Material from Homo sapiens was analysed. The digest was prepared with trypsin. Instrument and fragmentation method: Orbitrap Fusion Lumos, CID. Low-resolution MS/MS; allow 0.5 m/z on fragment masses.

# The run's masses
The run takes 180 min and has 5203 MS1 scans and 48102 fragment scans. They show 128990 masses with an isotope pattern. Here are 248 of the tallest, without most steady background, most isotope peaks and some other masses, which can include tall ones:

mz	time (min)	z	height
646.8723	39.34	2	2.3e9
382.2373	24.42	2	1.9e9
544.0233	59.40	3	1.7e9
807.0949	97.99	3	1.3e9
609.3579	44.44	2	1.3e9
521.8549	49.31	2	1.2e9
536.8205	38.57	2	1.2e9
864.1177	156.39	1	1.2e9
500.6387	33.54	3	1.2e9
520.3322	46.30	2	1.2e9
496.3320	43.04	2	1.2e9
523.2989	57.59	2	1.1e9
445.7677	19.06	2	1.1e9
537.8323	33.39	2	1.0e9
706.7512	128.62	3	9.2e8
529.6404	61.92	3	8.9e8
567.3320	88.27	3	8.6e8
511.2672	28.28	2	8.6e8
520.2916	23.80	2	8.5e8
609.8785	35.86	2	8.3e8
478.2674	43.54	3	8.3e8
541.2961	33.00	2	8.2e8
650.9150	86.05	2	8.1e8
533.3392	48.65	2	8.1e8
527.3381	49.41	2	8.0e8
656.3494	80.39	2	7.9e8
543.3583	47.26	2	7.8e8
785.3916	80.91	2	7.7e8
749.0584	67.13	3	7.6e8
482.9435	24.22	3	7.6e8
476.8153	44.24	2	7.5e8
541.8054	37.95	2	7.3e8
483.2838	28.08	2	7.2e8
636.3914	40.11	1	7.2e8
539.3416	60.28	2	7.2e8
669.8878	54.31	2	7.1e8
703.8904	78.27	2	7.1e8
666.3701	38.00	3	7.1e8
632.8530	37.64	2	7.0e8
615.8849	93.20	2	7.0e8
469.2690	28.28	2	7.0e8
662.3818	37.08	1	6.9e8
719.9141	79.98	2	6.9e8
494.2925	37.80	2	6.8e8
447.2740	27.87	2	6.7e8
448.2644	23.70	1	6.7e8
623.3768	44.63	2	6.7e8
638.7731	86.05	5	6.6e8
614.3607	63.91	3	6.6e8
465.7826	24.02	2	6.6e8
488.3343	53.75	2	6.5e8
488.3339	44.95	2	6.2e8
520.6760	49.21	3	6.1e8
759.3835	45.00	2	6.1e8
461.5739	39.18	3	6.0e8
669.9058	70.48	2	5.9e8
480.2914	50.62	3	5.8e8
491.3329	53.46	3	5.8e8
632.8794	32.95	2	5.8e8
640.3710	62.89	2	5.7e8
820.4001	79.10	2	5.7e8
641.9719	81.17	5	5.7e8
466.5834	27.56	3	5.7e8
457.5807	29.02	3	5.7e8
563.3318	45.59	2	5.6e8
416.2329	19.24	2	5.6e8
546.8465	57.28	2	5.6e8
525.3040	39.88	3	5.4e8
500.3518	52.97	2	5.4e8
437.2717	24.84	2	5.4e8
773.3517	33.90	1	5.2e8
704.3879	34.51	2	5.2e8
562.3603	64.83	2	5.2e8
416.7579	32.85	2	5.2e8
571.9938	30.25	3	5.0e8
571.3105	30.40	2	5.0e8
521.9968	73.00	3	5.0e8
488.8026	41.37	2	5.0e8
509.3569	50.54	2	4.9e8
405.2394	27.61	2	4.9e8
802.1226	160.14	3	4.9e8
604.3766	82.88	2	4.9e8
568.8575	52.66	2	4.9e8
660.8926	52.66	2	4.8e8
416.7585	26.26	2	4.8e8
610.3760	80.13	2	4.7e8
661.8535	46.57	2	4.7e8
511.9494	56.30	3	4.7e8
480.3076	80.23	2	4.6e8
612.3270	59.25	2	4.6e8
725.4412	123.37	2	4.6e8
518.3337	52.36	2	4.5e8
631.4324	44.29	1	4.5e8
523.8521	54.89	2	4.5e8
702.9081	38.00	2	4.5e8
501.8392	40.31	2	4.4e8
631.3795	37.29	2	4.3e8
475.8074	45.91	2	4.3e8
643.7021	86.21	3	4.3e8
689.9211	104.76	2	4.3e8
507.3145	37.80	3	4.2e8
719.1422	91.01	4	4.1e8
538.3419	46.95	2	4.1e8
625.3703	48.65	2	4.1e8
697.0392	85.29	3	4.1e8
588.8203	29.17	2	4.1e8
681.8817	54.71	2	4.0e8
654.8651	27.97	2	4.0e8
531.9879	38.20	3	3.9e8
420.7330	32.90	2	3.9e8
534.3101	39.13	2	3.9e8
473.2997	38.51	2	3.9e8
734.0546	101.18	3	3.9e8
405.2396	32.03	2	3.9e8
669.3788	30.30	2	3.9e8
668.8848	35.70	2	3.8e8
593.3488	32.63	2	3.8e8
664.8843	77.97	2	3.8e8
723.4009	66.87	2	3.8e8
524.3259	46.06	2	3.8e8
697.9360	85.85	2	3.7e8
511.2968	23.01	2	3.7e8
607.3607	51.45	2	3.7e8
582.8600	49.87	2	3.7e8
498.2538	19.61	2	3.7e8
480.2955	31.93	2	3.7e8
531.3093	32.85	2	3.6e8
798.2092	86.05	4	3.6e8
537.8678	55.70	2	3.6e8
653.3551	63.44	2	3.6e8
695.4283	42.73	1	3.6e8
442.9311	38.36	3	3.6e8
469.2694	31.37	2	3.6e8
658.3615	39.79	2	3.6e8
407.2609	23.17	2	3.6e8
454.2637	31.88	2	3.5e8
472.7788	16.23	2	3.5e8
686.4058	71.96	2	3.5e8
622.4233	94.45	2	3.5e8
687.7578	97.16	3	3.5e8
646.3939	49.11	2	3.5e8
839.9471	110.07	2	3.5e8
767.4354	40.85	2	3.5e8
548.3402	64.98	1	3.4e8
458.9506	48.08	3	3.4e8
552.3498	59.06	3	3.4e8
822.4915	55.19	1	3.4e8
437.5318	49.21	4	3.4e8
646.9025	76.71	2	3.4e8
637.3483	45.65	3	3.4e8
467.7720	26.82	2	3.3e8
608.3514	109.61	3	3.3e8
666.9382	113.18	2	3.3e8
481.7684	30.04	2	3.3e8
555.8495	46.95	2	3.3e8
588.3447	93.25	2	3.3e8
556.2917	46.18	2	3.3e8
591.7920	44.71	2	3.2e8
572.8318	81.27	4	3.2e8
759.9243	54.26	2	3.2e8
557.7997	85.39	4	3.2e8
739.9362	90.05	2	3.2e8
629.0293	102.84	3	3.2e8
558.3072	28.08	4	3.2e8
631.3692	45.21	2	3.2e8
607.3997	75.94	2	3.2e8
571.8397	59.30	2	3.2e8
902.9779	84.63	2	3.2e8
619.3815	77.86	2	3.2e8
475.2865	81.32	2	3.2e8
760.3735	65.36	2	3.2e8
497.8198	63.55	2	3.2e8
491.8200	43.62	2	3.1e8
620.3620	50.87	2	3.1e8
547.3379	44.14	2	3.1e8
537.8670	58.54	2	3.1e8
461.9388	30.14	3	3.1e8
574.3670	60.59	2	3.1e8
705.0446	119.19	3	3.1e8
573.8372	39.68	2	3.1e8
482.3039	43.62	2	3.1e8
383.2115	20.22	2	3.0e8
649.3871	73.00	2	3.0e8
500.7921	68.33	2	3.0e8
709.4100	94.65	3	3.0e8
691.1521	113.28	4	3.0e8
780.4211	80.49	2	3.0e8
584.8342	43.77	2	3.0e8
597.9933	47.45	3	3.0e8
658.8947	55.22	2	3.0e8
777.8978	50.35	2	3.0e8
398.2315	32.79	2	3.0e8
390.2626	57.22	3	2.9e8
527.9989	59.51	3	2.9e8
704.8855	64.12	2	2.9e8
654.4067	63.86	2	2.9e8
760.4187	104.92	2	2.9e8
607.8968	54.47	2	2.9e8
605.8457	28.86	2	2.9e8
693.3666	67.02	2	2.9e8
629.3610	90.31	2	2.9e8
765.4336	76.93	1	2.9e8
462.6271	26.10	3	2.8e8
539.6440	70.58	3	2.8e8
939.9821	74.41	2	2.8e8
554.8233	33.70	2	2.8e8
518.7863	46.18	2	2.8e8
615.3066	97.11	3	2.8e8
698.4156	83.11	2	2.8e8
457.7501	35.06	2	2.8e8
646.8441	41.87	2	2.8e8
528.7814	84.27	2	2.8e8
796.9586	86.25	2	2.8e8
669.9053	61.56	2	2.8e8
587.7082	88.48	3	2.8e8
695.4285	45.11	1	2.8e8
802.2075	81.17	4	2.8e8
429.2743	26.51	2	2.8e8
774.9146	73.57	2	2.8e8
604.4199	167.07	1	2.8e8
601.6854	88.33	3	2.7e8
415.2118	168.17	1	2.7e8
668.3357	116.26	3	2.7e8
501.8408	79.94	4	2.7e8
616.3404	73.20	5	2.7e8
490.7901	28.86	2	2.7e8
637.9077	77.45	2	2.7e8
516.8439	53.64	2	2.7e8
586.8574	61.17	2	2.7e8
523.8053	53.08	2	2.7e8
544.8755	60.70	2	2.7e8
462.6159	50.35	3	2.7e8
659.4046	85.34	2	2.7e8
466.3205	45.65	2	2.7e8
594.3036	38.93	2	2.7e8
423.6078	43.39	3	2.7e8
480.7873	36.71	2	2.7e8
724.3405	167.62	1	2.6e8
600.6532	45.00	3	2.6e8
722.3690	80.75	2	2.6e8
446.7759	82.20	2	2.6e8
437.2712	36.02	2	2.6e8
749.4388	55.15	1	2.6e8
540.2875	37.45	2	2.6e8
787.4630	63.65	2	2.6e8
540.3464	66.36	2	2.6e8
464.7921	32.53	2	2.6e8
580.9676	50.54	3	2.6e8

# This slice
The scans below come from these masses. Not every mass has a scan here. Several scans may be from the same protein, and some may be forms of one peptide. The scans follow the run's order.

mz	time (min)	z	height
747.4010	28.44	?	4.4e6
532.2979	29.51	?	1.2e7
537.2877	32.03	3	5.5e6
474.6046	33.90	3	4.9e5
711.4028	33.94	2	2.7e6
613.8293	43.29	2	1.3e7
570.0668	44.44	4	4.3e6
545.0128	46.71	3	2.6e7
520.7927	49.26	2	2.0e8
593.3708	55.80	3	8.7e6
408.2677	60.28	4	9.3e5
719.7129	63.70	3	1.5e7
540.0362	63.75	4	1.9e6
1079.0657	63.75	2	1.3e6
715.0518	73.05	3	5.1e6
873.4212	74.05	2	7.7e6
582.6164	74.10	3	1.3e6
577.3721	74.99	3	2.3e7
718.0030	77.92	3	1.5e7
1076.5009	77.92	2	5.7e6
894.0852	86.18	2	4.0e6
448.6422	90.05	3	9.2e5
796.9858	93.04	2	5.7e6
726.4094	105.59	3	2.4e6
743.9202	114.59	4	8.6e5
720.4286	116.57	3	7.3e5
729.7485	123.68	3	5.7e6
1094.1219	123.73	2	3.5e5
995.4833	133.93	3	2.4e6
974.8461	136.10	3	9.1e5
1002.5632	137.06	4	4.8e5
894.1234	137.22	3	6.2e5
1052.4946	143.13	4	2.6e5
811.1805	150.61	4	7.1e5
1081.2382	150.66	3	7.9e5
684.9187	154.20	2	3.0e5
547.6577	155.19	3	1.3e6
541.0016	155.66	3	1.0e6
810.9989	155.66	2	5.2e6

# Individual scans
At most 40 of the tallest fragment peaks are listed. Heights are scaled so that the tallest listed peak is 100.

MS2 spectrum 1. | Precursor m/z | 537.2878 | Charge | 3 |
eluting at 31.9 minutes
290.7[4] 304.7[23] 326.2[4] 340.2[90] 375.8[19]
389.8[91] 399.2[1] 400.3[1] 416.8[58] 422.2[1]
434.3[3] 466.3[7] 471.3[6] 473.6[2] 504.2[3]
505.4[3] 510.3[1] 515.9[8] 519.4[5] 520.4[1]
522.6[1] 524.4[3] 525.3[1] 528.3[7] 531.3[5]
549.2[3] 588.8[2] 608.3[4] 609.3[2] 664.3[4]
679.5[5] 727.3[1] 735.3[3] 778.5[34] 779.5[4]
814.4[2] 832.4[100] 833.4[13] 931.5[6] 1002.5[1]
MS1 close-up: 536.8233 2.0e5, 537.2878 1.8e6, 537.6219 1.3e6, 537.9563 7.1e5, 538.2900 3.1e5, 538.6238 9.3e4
Assignments: b3 2+ (304.7), b4 2+ (340.2), b5 2+ (389.8), y8 2+ (416.8), y4 (434.3), y9 2+ (466.3), b2 (471.3), y5 (549.2), b9 2+ (588.8), b3 (608.3), y6 (664.3), b4 (679.5), y7 (735.3), b5 (778.5), b5 isotope (779.5), y8-H2O (814.4), y8 (832.4), y8 isotope (833.4), y9 (931.5), y10 (1002.5)
Putative peptide: [+229.1629]-LQHAVPADDGTTR (99%)
From: Plakophilin-4 (PKP4, Q99569)

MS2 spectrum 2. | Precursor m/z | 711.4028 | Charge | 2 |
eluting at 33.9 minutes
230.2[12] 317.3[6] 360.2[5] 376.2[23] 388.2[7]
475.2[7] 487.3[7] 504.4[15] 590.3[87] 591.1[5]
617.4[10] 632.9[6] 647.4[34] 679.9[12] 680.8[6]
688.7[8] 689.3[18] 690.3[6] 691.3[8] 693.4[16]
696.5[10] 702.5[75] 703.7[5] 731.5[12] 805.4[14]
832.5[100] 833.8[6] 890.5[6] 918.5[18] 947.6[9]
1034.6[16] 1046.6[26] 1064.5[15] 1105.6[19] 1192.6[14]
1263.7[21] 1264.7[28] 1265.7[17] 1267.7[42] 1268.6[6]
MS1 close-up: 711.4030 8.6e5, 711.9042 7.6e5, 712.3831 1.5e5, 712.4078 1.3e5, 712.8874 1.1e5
Assignments: b1 (317.3), a2 (360.2), y1 (376.2), b2 (388.2), b3 (475.2), y2-NH3 (487.3), y2 (504.4), b4 (590.3), b4 isotope (591.1), y3 (617.4), b5 (691.3), p-H2O 2+ (702.5), y4 (731.5), b6 (805.4), y5 (832.5), a7 (890.5), b7 (918.5), y6 (947.6), y7 (1034.6), b8 (1046.6), y8 (1105.6)
Putative peptide: [+229.1629]-SASDTNLQK[+229.1629] (99%)
From: Bridge-like lipid transfer protein family member 3B (BLTP3B, A0JNW5)

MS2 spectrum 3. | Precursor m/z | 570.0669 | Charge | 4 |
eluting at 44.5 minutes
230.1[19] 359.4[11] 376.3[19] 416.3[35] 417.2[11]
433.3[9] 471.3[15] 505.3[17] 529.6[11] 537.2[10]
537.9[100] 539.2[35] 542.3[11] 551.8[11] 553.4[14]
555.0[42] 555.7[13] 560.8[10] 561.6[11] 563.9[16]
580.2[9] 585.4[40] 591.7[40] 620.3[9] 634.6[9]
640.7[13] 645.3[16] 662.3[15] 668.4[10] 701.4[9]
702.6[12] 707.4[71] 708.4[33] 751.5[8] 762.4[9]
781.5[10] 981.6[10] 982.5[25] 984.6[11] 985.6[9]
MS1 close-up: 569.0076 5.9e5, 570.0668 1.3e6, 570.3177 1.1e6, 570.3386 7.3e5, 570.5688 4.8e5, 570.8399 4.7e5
Assignments: y1 (376.3), b7 2+ (471.3), y2 (505.3), b11 3+ (553.4), y5 2+ (555.0), b9 2+ (585.4), b12 3+ (591.7), y3 (620.3), b4 (668.4), y4 (751.5), y9 2+ (762.4)
Putative peptide: [+229.1629]-RPANSGELDK[+229.1629]MDEK[+229.1629] (99%)
From: Death-inducer obliterator 1 (DIDO1, Q9BTC0)

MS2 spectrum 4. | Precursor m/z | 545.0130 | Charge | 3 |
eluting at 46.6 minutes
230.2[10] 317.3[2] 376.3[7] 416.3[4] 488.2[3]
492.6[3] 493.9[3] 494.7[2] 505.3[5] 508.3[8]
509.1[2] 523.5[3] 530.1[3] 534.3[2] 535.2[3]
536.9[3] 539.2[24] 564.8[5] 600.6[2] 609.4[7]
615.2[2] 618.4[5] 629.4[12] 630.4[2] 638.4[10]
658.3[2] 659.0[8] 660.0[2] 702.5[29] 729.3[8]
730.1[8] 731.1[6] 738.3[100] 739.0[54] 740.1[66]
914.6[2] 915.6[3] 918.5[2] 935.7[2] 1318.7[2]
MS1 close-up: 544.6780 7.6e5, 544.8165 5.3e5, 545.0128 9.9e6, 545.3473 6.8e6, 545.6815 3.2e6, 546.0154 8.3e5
Assignments: b1 (317.3), y1 (376.3), b2 (416.3), y2 (505.3), b5 2+ (508.3), p-H2O 3+ (539.2), b6 2+ (564.8), y6 2+ (609.4), y3 (618.4), b7 2+ (629.4), b4 (658.3), y7 2+ (659.0)
Putative peptide: [+229.1629]-SVQNK[+229.1629]LEK[+229.1629] (99%)
From: Nucleoprotein TPR (TPR, P12270)

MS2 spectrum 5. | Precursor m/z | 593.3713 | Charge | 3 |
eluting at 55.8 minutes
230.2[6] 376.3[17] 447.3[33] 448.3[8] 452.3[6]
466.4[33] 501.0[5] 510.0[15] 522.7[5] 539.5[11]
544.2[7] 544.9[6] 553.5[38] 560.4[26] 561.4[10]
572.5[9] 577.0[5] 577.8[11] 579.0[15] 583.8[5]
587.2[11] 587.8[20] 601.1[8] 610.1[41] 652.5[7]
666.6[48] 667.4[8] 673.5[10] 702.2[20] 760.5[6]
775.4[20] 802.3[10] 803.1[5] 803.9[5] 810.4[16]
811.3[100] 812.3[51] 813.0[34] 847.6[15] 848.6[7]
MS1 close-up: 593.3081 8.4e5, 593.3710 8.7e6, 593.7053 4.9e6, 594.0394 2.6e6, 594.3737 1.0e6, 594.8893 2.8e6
Assignments: y1 (376.3), y2 (447.3), y2 isotope (448.3), b4 2+ (466.4), b5 2+ (510.0), y8 2+ (539.5), b6 2+ (553.5), y3 (560.4), y3 isotope (561.4), b7 2+ (610.1), b8 2+ (666.6), y4 (673.5), b9 2+ (702.2), y5 (760.5), y6 (847.6), y6 isotope (848.6)
Putative peptide: [+229.1629]-NK[+229.1629]TESSLLAK[+229.1629] (99%)
From: Dual specificity protein kinase TTK (TTK, P33981)

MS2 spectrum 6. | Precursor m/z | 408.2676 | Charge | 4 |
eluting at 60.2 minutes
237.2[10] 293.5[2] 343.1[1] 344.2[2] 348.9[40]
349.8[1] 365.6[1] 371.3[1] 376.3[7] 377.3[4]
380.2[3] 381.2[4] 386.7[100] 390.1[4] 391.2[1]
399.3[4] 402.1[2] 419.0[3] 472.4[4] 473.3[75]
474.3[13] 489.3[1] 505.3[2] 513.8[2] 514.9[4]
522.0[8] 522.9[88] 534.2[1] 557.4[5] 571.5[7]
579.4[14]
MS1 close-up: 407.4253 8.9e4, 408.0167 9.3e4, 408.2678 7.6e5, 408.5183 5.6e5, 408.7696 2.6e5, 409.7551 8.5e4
Assignments: y2 2+ (237.2), b4 2+ (344.2), y1 (376.3), y4 2+ (472.4), y2 (473.3), y2 isotope (474.3), b5 2+ (522.9), b6 2+ (579.4)
Putative peptide: [+229.1629]-TELNK[+229.1629]LPK[+229.1629] (98%)
From: Nucleoprotein TPR (TPR, P12270)

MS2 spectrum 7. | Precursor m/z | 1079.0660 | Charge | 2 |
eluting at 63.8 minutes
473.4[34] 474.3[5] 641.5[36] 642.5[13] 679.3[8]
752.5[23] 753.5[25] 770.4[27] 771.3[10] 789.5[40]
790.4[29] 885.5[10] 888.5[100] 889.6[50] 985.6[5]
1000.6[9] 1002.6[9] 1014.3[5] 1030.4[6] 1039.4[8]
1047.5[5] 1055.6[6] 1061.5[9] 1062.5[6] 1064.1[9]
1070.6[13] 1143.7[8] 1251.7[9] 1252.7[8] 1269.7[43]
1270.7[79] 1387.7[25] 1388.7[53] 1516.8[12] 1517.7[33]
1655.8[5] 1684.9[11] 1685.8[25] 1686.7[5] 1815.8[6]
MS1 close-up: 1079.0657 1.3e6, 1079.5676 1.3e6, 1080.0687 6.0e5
Assignments: y2 (473.4), y2 isotope (474.3), y4 (641.5), y4 isotope (642.5), y5-H2O (752.5), y5-NH3 (753.5), y5 (770.4), y5 isotope (771.3), b5 (789.5), y6 (885.5), b6 (888.5), b6 isotope (889.6), b7 (985.6), b8-NH3 (1055.6), b9 (1143.7), y10-H2O (1251.7), y10 (1269.7), b11 (1387.7), b12 (1516.8), b14 (1684.9)
Putative peptide: [+229.1629]-IC[+57.0215]TGQVPSAEDEPAPK[+229.1629] (99%)
From: Death-inducer obliterator 1 (DIDO1, Q9BTC0)

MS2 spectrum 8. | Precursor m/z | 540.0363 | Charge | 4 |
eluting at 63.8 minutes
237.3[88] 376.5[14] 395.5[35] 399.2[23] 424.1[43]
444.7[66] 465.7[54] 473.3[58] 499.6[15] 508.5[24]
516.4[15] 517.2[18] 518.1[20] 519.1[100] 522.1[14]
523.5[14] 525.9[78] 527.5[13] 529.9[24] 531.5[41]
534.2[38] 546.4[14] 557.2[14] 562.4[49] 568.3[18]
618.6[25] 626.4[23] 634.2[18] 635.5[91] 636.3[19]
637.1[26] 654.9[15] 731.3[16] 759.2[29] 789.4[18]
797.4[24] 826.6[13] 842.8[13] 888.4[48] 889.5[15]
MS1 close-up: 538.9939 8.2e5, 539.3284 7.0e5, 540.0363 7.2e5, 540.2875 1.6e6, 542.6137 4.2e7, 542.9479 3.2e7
Same neutral mass as scan 7, in a different charge state and at about the same time. Recurring here: scan 7's b5, b6 and y2.
Assignments: y2 2+ (237.3), y2 (473.3), y10-H2O 2+ (626.4), y10 2+ (635.5), b10 2+ (637.1), b12 2+ (759.2), b5 (789.4), b14 2+ (842.8), b6 (888.4), b6 isotope (889.5)
Putative peptide: [+229.1629]-IC[+57.0215]TGQVPSAEDEPAPK[+229.1629] (90%)
From: Death-inducer obliterator 1 (DIDO1, Q9BTC0)

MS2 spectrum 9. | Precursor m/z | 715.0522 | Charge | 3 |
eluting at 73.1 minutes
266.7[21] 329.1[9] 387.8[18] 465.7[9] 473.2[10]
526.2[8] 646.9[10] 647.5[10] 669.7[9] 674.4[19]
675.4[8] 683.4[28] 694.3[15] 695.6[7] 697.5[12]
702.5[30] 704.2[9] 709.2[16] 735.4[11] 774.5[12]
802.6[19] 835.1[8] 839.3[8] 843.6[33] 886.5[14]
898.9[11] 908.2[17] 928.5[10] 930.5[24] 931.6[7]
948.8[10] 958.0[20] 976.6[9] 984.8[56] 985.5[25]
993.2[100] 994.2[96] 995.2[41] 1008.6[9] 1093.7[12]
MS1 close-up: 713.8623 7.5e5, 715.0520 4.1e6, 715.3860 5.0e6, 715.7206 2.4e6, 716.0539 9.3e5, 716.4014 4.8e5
Assignments: y2 2+ (266.7), y4 2+ (387.8), b6 2+ (465.7), y6 2+ (526.2), b4 (674.4), b4 isotope (675.4), p-H2O 3+ (709.2), y9 2+ (735.4), y4 (774.5), b5 (802.6), y11 2+ (843.6), y5-NH3 (886.5), y12 2+ (908.2), b6 (930.5), b6 isotope (931.6), b12 2+ (984.8), b7 (1093.7)
Putative peptide: [+229.1629]-VESEQQYFEIEK[+229.1629]R (99%)
From: Nucleoprotein TPR (TPR, P12270)

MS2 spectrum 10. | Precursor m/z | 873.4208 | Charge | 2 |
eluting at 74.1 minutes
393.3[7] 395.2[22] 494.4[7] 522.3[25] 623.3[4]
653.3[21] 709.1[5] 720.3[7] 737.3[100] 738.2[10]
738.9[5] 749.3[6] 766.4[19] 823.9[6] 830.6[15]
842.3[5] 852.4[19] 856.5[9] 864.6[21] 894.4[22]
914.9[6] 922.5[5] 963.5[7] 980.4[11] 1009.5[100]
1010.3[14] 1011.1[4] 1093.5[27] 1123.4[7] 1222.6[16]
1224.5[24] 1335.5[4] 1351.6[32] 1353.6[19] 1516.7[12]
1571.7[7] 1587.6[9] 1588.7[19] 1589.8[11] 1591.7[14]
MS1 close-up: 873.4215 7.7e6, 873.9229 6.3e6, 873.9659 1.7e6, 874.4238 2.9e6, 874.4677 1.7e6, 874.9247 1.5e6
Assignments: b1 (393.3), y3 (395.2), a2 (494.4), b2 (522.3), y5 (623.3), b3 (653.3), y6-NH3 (720.3), y6 (737.3), y6 isotope (738.2), b4-NH3 (749.3), b4 (766.4), y7 (852.4), p-H2O 2+ (864.6), b5 (894.4), y8-NH3 (963.5), y8 (980.4), b6 (1009.5), y9 (1093.5), b7 (1123.4), b8 (1222.6), y10 (1224.5), y11-H2O (1335.5), b9 (1351.6), y11 (1353.6), b11 (1571.7)
Putative peptide: [+229.1629]-YEMLQDNVEGYR (99%)
From: Nucleoprotein TPR (TPR, P12270)

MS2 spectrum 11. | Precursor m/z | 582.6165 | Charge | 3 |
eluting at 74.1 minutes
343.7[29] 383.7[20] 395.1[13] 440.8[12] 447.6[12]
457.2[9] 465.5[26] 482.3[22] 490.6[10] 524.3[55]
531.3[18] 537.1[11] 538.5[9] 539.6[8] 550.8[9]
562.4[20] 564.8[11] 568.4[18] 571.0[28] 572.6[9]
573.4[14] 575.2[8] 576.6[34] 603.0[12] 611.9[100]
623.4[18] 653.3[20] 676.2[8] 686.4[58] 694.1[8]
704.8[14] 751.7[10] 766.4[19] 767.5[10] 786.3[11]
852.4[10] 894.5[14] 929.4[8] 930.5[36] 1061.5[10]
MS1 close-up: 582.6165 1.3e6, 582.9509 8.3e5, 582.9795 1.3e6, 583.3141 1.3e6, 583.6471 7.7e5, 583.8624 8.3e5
The same neutral mass as scan 10, at another charge and at about the same time. Recurring here: scan 10's b3, b4, b5, y3, y5 and y7.
Assignments: y3 (395.1), y8 2+ (490.6), y4 (524.3), b7 2+ (562.4), p-H2O 3+ (576.6), b8-H2O 2+ (603.0), b8 2+ (611.9), y5 (623.4), b3 (653.3), b10 2+ (704.8), b4 (766.4), b4 isotope (767.5), b11 2+ (786.3), y7 (852.4), b5 (894.5)
Putative peptide: [+229.1629]-YEMLQDNVEGYR (99%)
From: Nucleoprotein TPR (TPR, P12270)

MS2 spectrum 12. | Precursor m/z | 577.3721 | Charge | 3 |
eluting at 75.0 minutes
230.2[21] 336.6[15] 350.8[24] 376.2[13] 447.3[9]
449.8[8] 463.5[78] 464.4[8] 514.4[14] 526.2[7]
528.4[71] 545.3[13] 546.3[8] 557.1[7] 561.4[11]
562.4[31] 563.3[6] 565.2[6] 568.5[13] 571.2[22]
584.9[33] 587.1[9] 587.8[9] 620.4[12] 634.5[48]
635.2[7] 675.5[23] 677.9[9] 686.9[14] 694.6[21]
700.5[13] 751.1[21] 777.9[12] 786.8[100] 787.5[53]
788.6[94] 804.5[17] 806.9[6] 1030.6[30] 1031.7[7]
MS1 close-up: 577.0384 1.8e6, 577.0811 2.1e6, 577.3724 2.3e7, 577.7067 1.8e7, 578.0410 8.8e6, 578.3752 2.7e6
Assignments: b2 2+ (350.8), y1 (376.2), y2 or y8 3+ (463.5), b5 2+ (528.4), y3-NH3 (545.3), y3 (562.4), y3 isotope (563.3), b6 2+ (584.9), b7 2+ (634.5), y4 (675.5), b8 2+ (677.9), y8 2+ (694.6), b2 (700.5), y5-NH3 (787.5), y5 (804.5), y7 (1030.6), y7 isotope (1031.7)
Putative peptide: [+229.1629]-LK[+229.1629]PEELVSK[+229.1629] (99%)
From: Death-inducer obliterator 1 (DIDO1, Q9BTC0)

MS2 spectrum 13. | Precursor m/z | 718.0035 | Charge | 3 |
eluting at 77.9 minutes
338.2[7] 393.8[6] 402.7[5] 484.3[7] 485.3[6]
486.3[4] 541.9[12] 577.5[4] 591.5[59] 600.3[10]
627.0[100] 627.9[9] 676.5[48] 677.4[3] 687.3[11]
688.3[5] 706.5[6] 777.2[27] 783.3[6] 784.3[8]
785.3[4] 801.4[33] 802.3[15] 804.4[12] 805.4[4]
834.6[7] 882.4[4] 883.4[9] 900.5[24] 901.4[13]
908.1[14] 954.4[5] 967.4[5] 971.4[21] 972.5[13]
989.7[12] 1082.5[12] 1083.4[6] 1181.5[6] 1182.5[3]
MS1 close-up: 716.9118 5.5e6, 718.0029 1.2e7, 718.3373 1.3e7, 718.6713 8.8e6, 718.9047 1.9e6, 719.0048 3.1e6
Assignments: y2 (338.2), b6 2+ (402.7), b8 2+ (541.9), b9 2+ (591.5), y4 (600.3), b10 2+ (627.0), b11 2+ (676.5), y5 (687.3), y5 isotope (688.3), b13 2+ (777.2), y6-H2O (783.3), y6-NH3 (784.3), y6-NH3 isotope (785.3), y6 (801.4), y6 isotope (802.3), b6 (804.4), b6 isotope (805.4), b14 2+ (834.6), y7-H2O (882.4), y7-NH3 (883.4), y7 (900.5), y7 isotope (901.4), b15 2+ (908.1), y8-NH3 (954.4), b7 (967.4), y8 (971.4), y8 isotope (972.5), b16 2+ (989.7), b8 (1082.5), b8 isotope (1083.4), b9 (1181.5), b9 isotope (1182.5)
Putative peptide: [+229.1629]-GQGC[+57.0215]TAYDVAVNSDFYR (99%)
From: PIH1 domain-containing protein 1 (PIH1D1, Q9NWS0)

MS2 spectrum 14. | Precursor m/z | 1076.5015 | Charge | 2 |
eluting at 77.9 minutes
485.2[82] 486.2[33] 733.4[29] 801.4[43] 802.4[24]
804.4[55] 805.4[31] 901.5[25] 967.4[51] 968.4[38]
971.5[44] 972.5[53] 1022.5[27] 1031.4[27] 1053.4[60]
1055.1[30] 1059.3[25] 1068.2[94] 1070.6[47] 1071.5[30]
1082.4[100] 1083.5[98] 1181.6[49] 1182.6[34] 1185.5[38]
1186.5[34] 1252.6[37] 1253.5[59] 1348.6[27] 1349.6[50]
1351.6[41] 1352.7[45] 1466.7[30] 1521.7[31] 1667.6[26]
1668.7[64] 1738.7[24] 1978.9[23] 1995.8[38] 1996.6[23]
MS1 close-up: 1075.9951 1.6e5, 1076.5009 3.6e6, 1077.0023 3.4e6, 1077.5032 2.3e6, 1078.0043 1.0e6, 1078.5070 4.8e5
Same neutral mass as scan 13, at another charge and at about the same time. Recurring here: that scan's b6, b7, b8, b9, y6 and y8.
Assignments: y3 (485.2), y3 isotope (486.2), b5 (733.4), y6 (801.4), y6 isotope (802.4), b6 (804.4), b6 isotope (805.4), b7 (967.4), b7 isotope (968.4), y8 (971.5), y9 (1070.6), y9 isotope (1071.5), b8 (1082.4), b9 (1181.6), b9 isotope (1182.6), y10 (1185.5), y10 isotope (1186.5), b10 (1252.6), y11 (1348.6), b11 (1351.6), b14 (1667.6)
Putative peptide: [+229.1629]-GQGC[+57.0215]TAYDVAVNSDFYR (99%)
From: PIH1 domain-containing protein 1 (PIH1D1, Q9NWS0)

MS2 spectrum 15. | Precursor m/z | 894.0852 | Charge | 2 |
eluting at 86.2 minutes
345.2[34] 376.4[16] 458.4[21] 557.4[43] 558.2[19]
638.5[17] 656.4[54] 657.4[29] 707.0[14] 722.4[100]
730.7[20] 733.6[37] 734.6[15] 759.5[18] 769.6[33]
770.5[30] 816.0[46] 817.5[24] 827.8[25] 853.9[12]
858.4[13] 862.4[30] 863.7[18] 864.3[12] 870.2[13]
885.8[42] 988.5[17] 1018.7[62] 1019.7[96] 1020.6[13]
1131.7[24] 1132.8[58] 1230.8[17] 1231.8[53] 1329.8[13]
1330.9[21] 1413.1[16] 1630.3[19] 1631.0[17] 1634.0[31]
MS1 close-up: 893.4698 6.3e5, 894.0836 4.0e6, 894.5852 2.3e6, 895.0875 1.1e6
Assignments: b1 (345.2), y1 (376.4), b2 (458.4), b3 (557.4), b3 isotope (558.2), b4-H2O (638.5), b4 (656.4), b4 isotope (657.4), y9 2+ (722.4), y2 (733.6), y2 isotope (734.6), b5 (769.6), y3 (862.4), y5 (1018.7), y6 (1131.7), y7 (1230.8), y8 (1329.8)
Putative peptide: [+229.1629]-DIVVLGVEK[+229.1629]K[+229.1629] (99%)
From: Proteasome subunit alpha type-7 (PSMA7, O14818)

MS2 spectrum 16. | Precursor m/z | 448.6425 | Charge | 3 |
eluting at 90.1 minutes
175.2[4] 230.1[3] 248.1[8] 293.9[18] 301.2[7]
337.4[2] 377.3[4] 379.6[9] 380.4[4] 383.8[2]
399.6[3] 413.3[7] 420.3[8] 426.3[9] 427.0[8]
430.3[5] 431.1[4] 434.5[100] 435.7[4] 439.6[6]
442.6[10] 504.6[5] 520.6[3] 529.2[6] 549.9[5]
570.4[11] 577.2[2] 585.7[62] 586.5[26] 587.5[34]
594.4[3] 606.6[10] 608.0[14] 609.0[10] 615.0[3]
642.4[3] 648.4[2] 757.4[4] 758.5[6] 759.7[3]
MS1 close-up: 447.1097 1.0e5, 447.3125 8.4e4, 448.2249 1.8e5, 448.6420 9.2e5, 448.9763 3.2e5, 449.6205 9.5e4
Assignments: y1 (175.2), y5 2+ or b1 2+ (293.9), y7 2+ or b3 2+ (379.6), p-H2O 3+ (442.6), y5-NH3 (570.4), b7 2+ (585.7), y5 or b1 (587.5)
Putative peptide: [+229.1629]-K[+229.1629]GIVSLLR (80%)
From: Cadherin EGF LAG seven-pass G-type receptor 1 (CELSR1, Q9NYQ6), if the peptide is right

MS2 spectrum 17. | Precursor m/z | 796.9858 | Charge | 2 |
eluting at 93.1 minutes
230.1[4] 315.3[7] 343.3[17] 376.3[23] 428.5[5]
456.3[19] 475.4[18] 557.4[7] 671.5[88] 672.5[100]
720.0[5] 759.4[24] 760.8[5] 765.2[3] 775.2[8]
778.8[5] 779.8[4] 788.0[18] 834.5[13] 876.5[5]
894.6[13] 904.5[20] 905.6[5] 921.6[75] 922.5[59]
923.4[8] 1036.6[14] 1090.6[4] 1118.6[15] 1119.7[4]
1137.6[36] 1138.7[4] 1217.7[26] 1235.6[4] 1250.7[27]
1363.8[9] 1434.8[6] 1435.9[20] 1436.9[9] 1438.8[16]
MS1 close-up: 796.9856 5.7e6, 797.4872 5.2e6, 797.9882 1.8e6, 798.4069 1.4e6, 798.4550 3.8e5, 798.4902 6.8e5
Assignments: a1 (315.3), b1 (343.3), y1 (376.3), a2 (428.5), b2 (456.3), y2 (475.4), y4 (671.5), b4 (672.5), b5 (759.4), p-H2O 2+ (788.0), y5 (834.5), a6 (894.6), b6-H2O or y6-NH3 (904.5), y6 (921.6), y7 (1036.6), a8 (1090.6), b8 (1118.6), y8 (1137.6), y8 isotope (1138.7), b9 (1217.7), y9 (1250.7)
Putative peptide: [+229.1629]-LITDSYPVVK[+229.1629] (99%)
From: DNA polymerase delta subunit 4 (POLD4, Q9HCU8)

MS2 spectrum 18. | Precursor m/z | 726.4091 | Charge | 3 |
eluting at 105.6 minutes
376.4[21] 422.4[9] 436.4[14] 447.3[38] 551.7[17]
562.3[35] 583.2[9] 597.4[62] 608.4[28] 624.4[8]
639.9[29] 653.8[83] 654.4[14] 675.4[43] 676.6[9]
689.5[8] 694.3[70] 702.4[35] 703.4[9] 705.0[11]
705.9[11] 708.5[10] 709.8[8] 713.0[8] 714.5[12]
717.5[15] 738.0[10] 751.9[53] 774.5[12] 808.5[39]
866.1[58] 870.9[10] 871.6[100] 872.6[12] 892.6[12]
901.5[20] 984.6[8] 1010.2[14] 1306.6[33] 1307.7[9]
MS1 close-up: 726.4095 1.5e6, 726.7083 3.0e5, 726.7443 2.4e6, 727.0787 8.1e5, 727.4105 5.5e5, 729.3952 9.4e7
Assignments: y1 (376.4), b5 2+ (422.4), y6 2+ (436.4), y2 (447.3), y3 (562.3), b7 2+ (597.4), b8 2+ (653.8), y4 (675.4), y4 isotope (676.6), b9 2+ (702.4), b4 (714.5), b10 2+ (751.9), y5 (774.5), b11 2+ (808.5), b12 2+ (866.1), y6 (871.6), y6 isotope (872.6), b13-H2O 2+ (892.6), b13 2+ (901.5), y7 (984.6), b8 (1306.6), b8 isotope (1307.7)
Putative peptide: [+229.1629]-RNTLEW[+3.9949]C[+57.0215]LPVIDAK[+229.1629] (90%)
From: Coatomer subunit delta (ARCN1, P48444)

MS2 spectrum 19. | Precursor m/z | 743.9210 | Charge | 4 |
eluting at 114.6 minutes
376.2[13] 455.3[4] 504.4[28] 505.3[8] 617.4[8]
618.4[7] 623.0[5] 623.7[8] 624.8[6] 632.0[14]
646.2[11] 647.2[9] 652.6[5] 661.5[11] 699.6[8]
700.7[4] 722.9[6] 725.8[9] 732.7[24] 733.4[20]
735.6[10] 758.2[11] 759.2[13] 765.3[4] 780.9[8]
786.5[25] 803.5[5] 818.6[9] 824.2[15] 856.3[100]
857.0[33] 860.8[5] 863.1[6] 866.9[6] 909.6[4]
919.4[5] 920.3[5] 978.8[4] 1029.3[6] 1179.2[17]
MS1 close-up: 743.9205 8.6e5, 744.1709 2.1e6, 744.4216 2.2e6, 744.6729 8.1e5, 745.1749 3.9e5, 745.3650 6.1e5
Assignments: y1 (376.2), y2 (504.4), y2 isotope (505.3), y3 (617.4), y9 2+ (632.0), b12 2+ (758.2), y12 2+ or y5-NH3 (786.5), y5 (803.5), b14 2+ (856.3)
Putative peptide: [+229.1629]-VIPSQEHLNGPLPVPFTNGEIQK[+229.1629] (90%)
From: Na(+)/H(+) exchange regulatory cofactor NHE-RF1 (NHERF1, O14745)

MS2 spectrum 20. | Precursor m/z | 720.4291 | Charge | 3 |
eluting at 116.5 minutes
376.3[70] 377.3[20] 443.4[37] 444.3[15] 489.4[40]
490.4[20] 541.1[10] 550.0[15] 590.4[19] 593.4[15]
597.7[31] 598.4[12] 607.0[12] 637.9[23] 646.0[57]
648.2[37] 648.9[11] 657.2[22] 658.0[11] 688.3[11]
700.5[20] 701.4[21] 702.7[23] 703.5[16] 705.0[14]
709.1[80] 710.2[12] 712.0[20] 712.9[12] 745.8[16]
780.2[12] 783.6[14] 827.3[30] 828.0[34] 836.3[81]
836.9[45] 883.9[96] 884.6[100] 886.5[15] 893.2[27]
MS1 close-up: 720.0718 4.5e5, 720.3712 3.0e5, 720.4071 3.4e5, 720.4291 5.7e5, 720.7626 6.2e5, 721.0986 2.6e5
Assignments: y1 (376.3), y1 isotope (377.3), y2 (489.4), b8 2+ (550.0), y3 (590.4), b3 (593.4), b10 2+ (657.2), y4-H2O (700.5), y4-NH3 (701.4), b13 2+ (836.3), b6 (884.6)
Putative peptide: [+229.1629]-VTYPPPLTLTEQTLK[+229.1629] (90%)
From: Cadherin EGF LAG seven-pass G-type receptor 1 (CELSR1, Q9NYQ6)

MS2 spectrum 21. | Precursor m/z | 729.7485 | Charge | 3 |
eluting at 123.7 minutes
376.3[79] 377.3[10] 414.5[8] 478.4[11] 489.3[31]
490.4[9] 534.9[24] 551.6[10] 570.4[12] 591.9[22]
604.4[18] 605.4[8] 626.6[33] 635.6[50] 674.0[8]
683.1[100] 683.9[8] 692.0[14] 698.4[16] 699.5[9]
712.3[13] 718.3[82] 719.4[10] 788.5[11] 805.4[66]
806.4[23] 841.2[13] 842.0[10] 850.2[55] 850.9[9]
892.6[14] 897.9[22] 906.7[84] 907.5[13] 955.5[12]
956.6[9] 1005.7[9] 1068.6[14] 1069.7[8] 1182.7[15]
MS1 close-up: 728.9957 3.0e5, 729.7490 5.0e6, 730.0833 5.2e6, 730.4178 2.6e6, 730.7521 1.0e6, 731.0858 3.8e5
Assignments: y1 (376.3), y1 isotope (377.3), b5 2+ (414.5), b6 2+ (478.4), y2 (489.3), y2 isotope (490.4), b7 2+ (534.9), b3 (570.4), b8 2+ (591.9), y3 (604.4), y3 isotope (605.4), b9-H2O 2+ (626.6), b9 2+ (635.6), b10-H2O 2+ (683.1), b10 2+ (692.0), b4 (698.4), b4 isotope (699.5), y4 (718.3), y4 isotope (719.4), y5-NH3 (788.5), y5 (805.4), y5 isotope (806.4), b13-H2O 2+ (841.2), b13 2+ (850.2), b14 2+ (906.7), b6 (955.5), b6 isotope (956.6), b7 (1068.6), b7 isotope (1069.7), b8 (1182.7)
Putative peptide: [+229.1629]-NLLQEQLNSLSNDIK[+229.1629] (99%)
From: WD repeat-containing protein 11 (WDR11, Q9BZH6)

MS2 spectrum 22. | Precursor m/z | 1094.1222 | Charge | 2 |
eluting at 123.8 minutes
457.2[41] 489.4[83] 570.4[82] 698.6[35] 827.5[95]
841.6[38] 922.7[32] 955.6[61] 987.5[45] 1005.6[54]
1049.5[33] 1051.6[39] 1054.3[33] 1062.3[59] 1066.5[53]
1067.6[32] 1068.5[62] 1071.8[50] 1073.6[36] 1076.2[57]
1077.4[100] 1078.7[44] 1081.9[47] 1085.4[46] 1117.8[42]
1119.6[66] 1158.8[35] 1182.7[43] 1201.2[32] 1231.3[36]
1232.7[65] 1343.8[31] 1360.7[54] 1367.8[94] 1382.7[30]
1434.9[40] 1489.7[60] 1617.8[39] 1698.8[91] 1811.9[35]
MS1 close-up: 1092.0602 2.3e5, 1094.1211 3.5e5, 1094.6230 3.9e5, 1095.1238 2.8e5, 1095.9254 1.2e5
Same neutral mass as scan 21, at another charge and at about the same time. Recurring here: scan 21's b3, b4, b6, b7, b8 and y2.
Assignments: b2 (457.2), y2 (489.4), b3 (570.4), b4 (698.6), b5 (827.5), y14 2+ (922.7), b6 (955.6), y7 (1005.6), b7 (1068.5), p-H2O 2+ (1085.4), y8 (1119.6), b8 (1182.7), y9 (1232.7), y10 (1360.7), b10 (1382.7), y11 (1489.7), y12 (1617.8), b13 (1698.8), b14 (1811.9)
Putative peptide: [+229.1629]-NLLQEQLNSLSNDIK[+229.1629] (99%)
From: WD repeat-containing protein 11 (WDR11, Q9BZH6)

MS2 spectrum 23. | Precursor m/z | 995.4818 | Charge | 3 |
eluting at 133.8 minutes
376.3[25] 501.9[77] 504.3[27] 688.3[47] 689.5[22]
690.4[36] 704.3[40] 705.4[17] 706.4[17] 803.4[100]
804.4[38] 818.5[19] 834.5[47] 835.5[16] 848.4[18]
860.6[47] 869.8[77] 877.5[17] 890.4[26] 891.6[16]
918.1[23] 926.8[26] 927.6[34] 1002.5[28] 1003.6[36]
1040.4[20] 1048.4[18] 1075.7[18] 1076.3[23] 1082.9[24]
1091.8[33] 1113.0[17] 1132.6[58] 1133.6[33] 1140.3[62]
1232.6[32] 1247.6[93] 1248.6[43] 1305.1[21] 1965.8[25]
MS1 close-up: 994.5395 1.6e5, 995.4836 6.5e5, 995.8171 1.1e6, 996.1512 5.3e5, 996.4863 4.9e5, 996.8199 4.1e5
Assignments: y1 (376.3), y5 (704.3), y5 isotope (705.4), y7 or b6 (890.4), b14 2+ or y15-NH3 2+ (926.8), b16 2+ or y17 2+ (1048.4), b17 2+ or y18 2+ (1113.0), y16 (1965.8)
Putative peptide: [+229.1629]-M[+15.9949]PGETEEPRPPEQQDQEGGEAAK[+229.1629] (65%)
From: E3 ubiquitin-protein ligase ZFP91 (ZFP91, Q96JP5), if the peptide is right

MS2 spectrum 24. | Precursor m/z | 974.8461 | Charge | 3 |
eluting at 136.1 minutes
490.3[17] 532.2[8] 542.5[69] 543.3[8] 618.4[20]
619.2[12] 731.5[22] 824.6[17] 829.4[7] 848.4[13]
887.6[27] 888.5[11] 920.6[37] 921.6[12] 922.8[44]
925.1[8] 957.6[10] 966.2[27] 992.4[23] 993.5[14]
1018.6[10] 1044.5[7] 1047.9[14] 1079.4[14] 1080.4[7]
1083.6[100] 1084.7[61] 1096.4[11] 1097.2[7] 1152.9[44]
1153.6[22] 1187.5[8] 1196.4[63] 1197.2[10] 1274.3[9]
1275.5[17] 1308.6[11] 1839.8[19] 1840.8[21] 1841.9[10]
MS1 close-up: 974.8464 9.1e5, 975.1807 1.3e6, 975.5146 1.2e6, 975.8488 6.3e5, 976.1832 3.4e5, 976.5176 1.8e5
Assignments: y2 (490.3), b6 (532.2), y8 2+ (542.5), y3 (618.4), y4 (731.5), y13 2+ (824.6), b9 (829.4), y6 (887.6), y6 isotope (888.5), b18 2+ (920.6), y15 2+ (922.8), y16 2+ (966.2), b10 (992.4), b10 isotope (993.5), b20 2+ (1018.6), y17 2+ (1047.9), b11 (1079.4), b11 isotope (1080.4), y8 (1083.6), y8 isotope (1084.7), b22 2+ (1096.4), y19 2+ or b23 2+ (1152.9), y20 2+ (1196.4), y22 2+ or b25 2+ (1274.3), b13 (1275.5), y23-H2O 2+ (1308.6), b18 (1839.8), b18 isotope (1840.8)
Putative peptide: NSSSGVSPLYSPVSFC[+57.0215]GIPVGVLQNK[+229.1629] (99%)
From: WD repeat-containing protein 11 (WDR11, Q9BZH6)

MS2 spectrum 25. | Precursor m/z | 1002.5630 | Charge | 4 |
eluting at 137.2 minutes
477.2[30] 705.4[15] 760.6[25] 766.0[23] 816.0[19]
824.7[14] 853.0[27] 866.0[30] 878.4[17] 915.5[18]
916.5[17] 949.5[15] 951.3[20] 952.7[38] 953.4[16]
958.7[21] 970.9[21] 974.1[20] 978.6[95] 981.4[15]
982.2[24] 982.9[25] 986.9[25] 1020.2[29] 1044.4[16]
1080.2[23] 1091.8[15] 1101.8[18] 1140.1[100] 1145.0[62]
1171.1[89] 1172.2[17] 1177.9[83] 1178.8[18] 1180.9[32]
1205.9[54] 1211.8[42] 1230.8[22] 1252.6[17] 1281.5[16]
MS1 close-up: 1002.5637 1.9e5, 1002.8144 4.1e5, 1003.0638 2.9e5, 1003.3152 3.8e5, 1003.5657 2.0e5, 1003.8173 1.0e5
Assignments: none
Putative peptide: no confident match

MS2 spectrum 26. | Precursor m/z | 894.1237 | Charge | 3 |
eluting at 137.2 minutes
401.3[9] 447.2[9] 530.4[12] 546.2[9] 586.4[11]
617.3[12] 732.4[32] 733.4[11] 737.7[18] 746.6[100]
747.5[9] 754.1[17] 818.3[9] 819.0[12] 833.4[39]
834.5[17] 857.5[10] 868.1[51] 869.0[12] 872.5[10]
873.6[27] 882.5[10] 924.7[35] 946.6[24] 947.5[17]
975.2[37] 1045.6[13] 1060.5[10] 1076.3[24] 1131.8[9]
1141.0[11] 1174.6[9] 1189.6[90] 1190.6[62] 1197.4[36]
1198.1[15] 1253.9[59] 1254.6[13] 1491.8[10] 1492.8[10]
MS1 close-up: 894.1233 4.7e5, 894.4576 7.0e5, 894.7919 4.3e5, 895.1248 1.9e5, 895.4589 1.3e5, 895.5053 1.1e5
Assignments: y3 (401.3), y4 (530.4), y5 (617.3), y6 (732.4), y6 isotope (733.4), y13 2+ (746.6), b11 2+ (754.1), b12 2+ (818.3), y7 (833.4), y7 isotope (834.5), b13 2+ (868.1), b5 (872.5), b14 2+ (924.7), y8 (946.6), y8 isotope (947.5), b15 2+ (975.2), y9 (1045.6), b7 (1060.5), b17 2+ (1076.3), b18-H2O 2+ (1131.8), y10 (1174.6), b8 (1189.6), b8 isotope (1190.6), b19 2+ (1197.4), b20 2+ (1253.9), y13 (1491.8), y13 isotope (1492.8)
Putative peptide: [+229.1629]-WLEVDSTEPGYEVLTDSEIIR (99%)
From: Jerky protein homolog-like (JRKL, Q9Y4A0)

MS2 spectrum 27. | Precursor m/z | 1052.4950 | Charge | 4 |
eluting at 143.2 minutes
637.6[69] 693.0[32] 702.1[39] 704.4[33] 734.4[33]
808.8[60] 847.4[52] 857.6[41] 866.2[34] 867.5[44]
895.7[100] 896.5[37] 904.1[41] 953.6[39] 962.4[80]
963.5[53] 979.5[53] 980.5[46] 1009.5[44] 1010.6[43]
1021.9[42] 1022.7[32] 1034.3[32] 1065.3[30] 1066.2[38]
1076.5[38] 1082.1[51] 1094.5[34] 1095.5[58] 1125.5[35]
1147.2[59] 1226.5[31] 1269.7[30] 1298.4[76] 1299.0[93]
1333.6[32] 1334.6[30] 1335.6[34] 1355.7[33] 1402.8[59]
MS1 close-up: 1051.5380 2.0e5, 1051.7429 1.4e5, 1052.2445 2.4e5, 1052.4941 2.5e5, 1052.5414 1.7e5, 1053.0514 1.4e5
Assignments: b5 (734.4), b6 (847.4), b7 (962.4), b7 isotope (963.5), y16 2+ (1065.3), b17 2+ (1082.1), y19 2+ (1269.7), y20 2+ (1298.4), b10 (1333.6), b10 isotope (1334.6), y9 (1402.8)
Putative peptide: [+229.1629]-NADGFIDLEEYIGDMYSHDGNTDEPEWVK[+229.1629]TER picked at isotope +3 (85%); [+229.1629]-NADGFIDLEEYIGDMYSHDGN[+0.9840]TDEPEWVK[+229.1629]TER picked at isotope +2 (5%)
Deamidation and a 13C precursor both add about 1 Da.
From: Calumenin (CALU, O43852)

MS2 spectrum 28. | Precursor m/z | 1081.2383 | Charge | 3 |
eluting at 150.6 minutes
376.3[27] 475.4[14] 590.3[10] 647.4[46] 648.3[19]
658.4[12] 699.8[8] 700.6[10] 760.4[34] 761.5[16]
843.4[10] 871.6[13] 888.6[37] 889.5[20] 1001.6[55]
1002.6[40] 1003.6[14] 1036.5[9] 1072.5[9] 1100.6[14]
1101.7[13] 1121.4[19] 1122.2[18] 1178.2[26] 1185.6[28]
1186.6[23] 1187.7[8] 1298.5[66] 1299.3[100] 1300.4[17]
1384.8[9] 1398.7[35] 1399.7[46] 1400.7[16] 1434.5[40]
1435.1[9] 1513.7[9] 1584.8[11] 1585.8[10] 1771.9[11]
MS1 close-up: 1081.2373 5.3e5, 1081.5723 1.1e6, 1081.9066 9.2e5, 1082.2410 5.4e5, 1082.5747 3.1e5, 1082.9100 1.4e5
Assignments: y1 (376.3), y2 (475.4), y3 (590.3), y4 (647.4), y4 isotope (648.3), b4 (658.4), y5 (760.4), y5 isotope (761.5), y6-NH3 (871.6), y6 (888.6), y6 isotope (889.5), y7 (1001.6), y7 isotope (1002.6), b17 2+ (1036.5), b8 (1072.5), y8 (1100.6), b19 2+ (1121.4), b9 (1185.6), b9 isotope (1186.6), b22 2+ (1298.5), b11 (1398.7), b12 (1513.7), b13 (1584.8), b13 isotope (1585.8)
Putative peptide: [+229.1629]-EEAVAEDVLNVDAWQDGAVLQIGDVK[+229.1629] (99%)
From: 2',5'-phosphodiesterase 12 (PDE12, Q6L8Q7)

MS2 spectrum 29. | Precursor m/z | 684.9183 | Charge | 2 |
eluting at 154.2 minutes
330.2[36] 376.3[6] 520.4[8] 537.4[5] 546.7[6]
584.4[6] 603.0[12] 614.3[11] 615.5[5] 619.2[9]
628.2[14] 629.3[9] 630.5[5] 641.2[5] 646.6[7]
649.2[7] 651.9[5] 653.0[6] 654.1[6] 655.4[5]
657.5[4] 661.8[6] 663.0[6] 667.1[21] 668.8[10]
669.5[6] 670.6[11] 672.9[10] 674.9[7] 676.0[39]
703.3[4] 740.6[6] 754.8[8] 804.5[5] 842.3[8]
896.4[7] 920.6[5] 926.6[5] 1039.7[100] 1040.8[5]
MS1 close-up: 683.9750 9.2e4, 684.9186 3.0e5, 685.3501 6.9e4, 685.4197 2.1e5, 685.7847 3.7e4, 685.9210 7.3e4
Assignments: none
Putative peptide: unassigned

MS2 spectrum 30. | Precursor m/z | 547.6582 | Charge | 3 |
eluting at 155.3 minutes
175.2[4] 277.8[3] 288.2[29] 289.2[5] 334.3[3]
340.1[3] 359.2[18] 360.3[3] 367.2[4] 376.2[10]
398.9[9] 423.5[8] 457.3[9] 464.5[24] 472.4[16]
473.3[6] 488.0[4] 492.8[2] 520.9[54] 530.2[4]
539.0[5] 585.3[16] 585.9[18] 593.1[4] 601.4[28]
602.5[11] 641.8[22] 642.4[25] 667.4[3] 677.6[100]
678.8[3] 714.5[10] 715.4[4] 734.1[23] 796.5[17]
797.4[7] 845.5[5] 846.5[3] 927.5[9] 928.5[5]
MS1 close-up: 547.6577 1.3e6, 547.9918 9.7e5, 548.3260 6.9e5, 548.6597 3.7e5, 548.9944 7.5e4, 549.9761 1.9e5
Assignments: y1 (175.2), y2 (288.2), b2-H2O (340.1), y3 (359.2), y3 isotope (360.3), b6 2+ (398.9), y7 2+ (423.5), b3 (457.3), b7 2+ (464.5), y4 (472.4), y4 isotope (473.3), y8 2+ (488.0), b8 2+ (520.9), b9 2+ (585.3), y10 2+ (593.1), y5 (601.4), y5 isotope (602.5), b10 2+ (641.8), b5 (667.4), b11 2+ (677.6), y6 (714.5), y6 isotope (715.4), b12 2+ (734.1), b6 (796.5), b6 isotope (797.4), y7 (845.5), y7 isotope (846.5), b7 (927.5), b7 isotope (928.5)
Putative peptide: [+229.1629]-GAVPLEMLEIALR (99%)
From: Dual specificity protein kinase TTK (TTK, P33981)

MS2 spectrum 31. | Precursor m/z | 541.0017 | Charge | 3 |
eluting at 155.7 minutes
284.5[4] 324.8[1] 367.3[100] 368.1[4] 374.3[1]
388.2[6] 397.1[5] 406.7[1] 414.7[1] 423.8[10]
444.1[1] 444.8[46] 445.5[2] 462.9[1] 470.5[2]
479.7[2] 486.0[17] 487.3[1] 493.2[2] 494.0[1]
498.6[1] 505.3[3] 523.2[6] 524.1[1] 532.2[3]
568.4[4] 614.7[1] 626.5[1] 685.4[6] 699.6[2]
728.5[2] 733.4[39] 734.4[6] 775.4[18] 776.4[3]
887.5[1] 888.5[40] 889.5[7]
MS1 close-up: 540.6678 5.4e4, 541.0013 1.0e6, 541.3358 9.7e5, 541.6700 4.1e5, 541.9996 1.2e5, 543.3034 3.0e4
Assignments: y4 2+ (367.3), b4 2+ (388.2), y5 2+ (423.8), b5 2+ (444.8), b6 2+ (493.2), y2-H2O (505.3), y2 (523.2), y2 isotope (524.1), y4 (733.4), y4 isotope (734.4), b4 (775.4), b4 isotope (776.4), b5 (888.5), b5 isotope (889.5)
Putative peptide: [+229.1629]-YWPVIPLK[+229.1629]F (99%)
From: Gem-associated protein 8 (GEMIN8, Q9NWZ8)

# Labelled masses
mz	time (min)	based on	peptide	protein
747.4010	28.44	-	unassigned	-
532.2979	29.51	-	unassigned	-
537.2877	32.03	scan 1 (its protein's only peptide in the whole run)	[+229.1629]-LQHAVPADDGTTR	PKP4 (rests on one peptide)
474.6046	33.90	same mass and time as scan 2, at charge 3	[+229.1629]-SASDTNLQK[+229.1629]	BLTP3B
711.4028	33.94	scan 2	[+229.1629]-SASDTNLQK[+229.1629]	BLTP3B
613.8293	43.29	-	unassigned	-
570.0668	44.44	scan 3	[+229.1629]-RPANSGELDK[+229.1629]MDEK[+229.1629]	DIDO1
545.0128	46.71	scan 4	[+229.1629]-SVQNK[+229.1629]LEK[+229.1629]	TPR
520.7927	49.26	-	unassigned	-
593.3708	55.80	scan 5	[+229.1629]-NK[+229.1629]TESSLLAK[+229.1629]	TTK
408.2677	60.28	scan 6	[+229.1629]-TELNK[+229.1629]LPK[+229.1629]	TPR
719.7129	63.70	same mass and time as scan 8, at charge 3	[+229.1629]-IC[+57.0215]TGQVPSAEDEPAPK[+229.1629]	DIDO1
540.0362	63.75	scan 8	[+229.1629]-IC[+57.0215]TGQVPSAEDEPAPK[+229.1629]	DIDO1
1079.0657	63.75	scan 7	[+229.1629]-IC[+57.0215]TGQVPSAEDEPAPK[+229.1629]	DIDO1
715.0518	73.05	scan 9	[+229.1629]-VESEQQYFEIEK[+229.1629]R	TPR
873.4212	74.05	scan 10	[+229.1629]-YEMLQDNVEGYR	TPR
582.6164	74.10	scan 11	[+229.1629]-YEMLQDNVEGYR	TPR
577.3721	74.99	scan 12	[+229.1629]-LK[+229.1629]PEELVSK[+229.1629]	DIDO1
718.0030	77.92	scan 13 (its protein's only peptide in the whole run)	[+229.1629]-GQGC[+57.0215]TAYDVAVNSDFYR	PIH1D1 (rests on one peptide)
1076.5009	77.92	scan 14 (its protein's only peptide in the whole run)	[+229.1629]-GQGC[+57.0215]TAYDVAVNSDFYR	PIH1D1 (rests on one peptide)
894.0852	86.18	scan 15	[+229.1629]-DIVVLGVEK[+229.1629]K[+229.1629]	PSMA7
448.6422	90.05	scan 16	[+229.1629]-K[+229.1629]GIVSLLR (uncertain)	CELSR1, if the peptide is right
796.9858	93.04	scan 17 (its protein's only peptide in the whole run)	[+229.1629]-LITDSYPVVK[+229.1629]	POLD4 (rests on one peptide)
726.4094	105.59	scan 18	[+229.1629]-RNTLEW[+3.9949]C[+57.0215]LPVIDAK[+229.1629]	ARCN1
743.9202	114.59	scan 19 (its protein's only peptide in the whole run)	[+229.1629]-VIPSQEHLNGPLPVPFTNGEIQK[+229.1629]	NHERF1 (rests on one peptide)
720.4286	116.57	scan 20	[+229.1629]-VTYPPPLTLTEQTLK[+229.1629]	CELSR1
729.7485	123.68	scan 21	[+229.1629]-NLLQEQLNSLSNDIK[+229.1629]	WDR11
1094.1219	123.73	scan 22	[+229.1629]-NLLQEQLNSLSNDIK[+229.1629]	WDR11
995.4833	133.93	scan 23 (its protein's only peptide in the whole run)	[+229.1629]-M[+15.9949]PGETEEPRPPEQQDQEGGEAAK[+229.1629] (uncertain)	ZFP91, if the peptide is right (rests on one peptide)
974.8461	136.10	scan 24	NSSSGVSPLYSPVSFC[+57.0215]GIPVGVLQNK[+229.1629]	WDR11
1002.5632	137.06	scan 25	unassigned	-
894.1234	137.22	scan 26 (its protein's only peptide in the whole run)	[+229.1629]-WLEVDSTEPGYEVLTDSEIIR	JRKL (rests on one peptide)
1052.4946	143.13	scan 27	[+229.1629]-NADGFIDLEEYIGDMYSHDGNTDEPEWVK[+229.1629]TER picked at isotope +3	CALU
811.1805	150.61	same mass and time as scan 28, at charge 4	[+229.1629]-EEAVAEDVLNVDAWQDGAVLQIGDVK[+229.1629]	PDE12
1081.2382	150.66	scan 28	[+229.1629]-EEAVAEDVLNVDAWQDGAVLQIGDVK[+229.1629]	PDE12
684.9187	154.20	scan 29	unassigned	-
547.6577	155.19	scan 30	[+229.1629]-GAVPLEMLEIALR	TTK
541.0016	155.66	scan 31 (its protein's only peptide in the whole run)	[+229.1629]-YWPVIPLK[+229.1629]F	GEMIN8 (rests on one peptide)
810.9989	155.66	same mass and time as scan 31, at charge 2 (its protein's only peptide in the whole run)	[+229.1629]-YWPVIPLK[+229.1629]F	GEMIN8 (rests on one peptide)

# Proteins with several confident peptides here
- Scans 3, 7, 8 and 12: 3 peptides of Death-inducer obliterator 1 (DIDO1, Q9BTC0). These scans cover residues 757-765, 855-870 and 1201-1214 of its 2240 residues.
- Scans 4, 6, 9, 10 and 11: 4 peptides of Nucleoprotein TPR (TPR, P12270). These scans cover residues 12-27, 48-60 and 725-736 of its 2363 residues.
- Scans 5 and 30: 2 peptides of Dual specificity protein kinase TTK (TTK, P33981). These scans cover residues 173-185 and 358-367 of its 857 residues.
- Scans 21, 22 and 24: 2 peptides of WD repeat-containing protein 11 (WDR11, Q9BZH6). These scans cover residues 396-421 and 885-899 of its 1224 residues.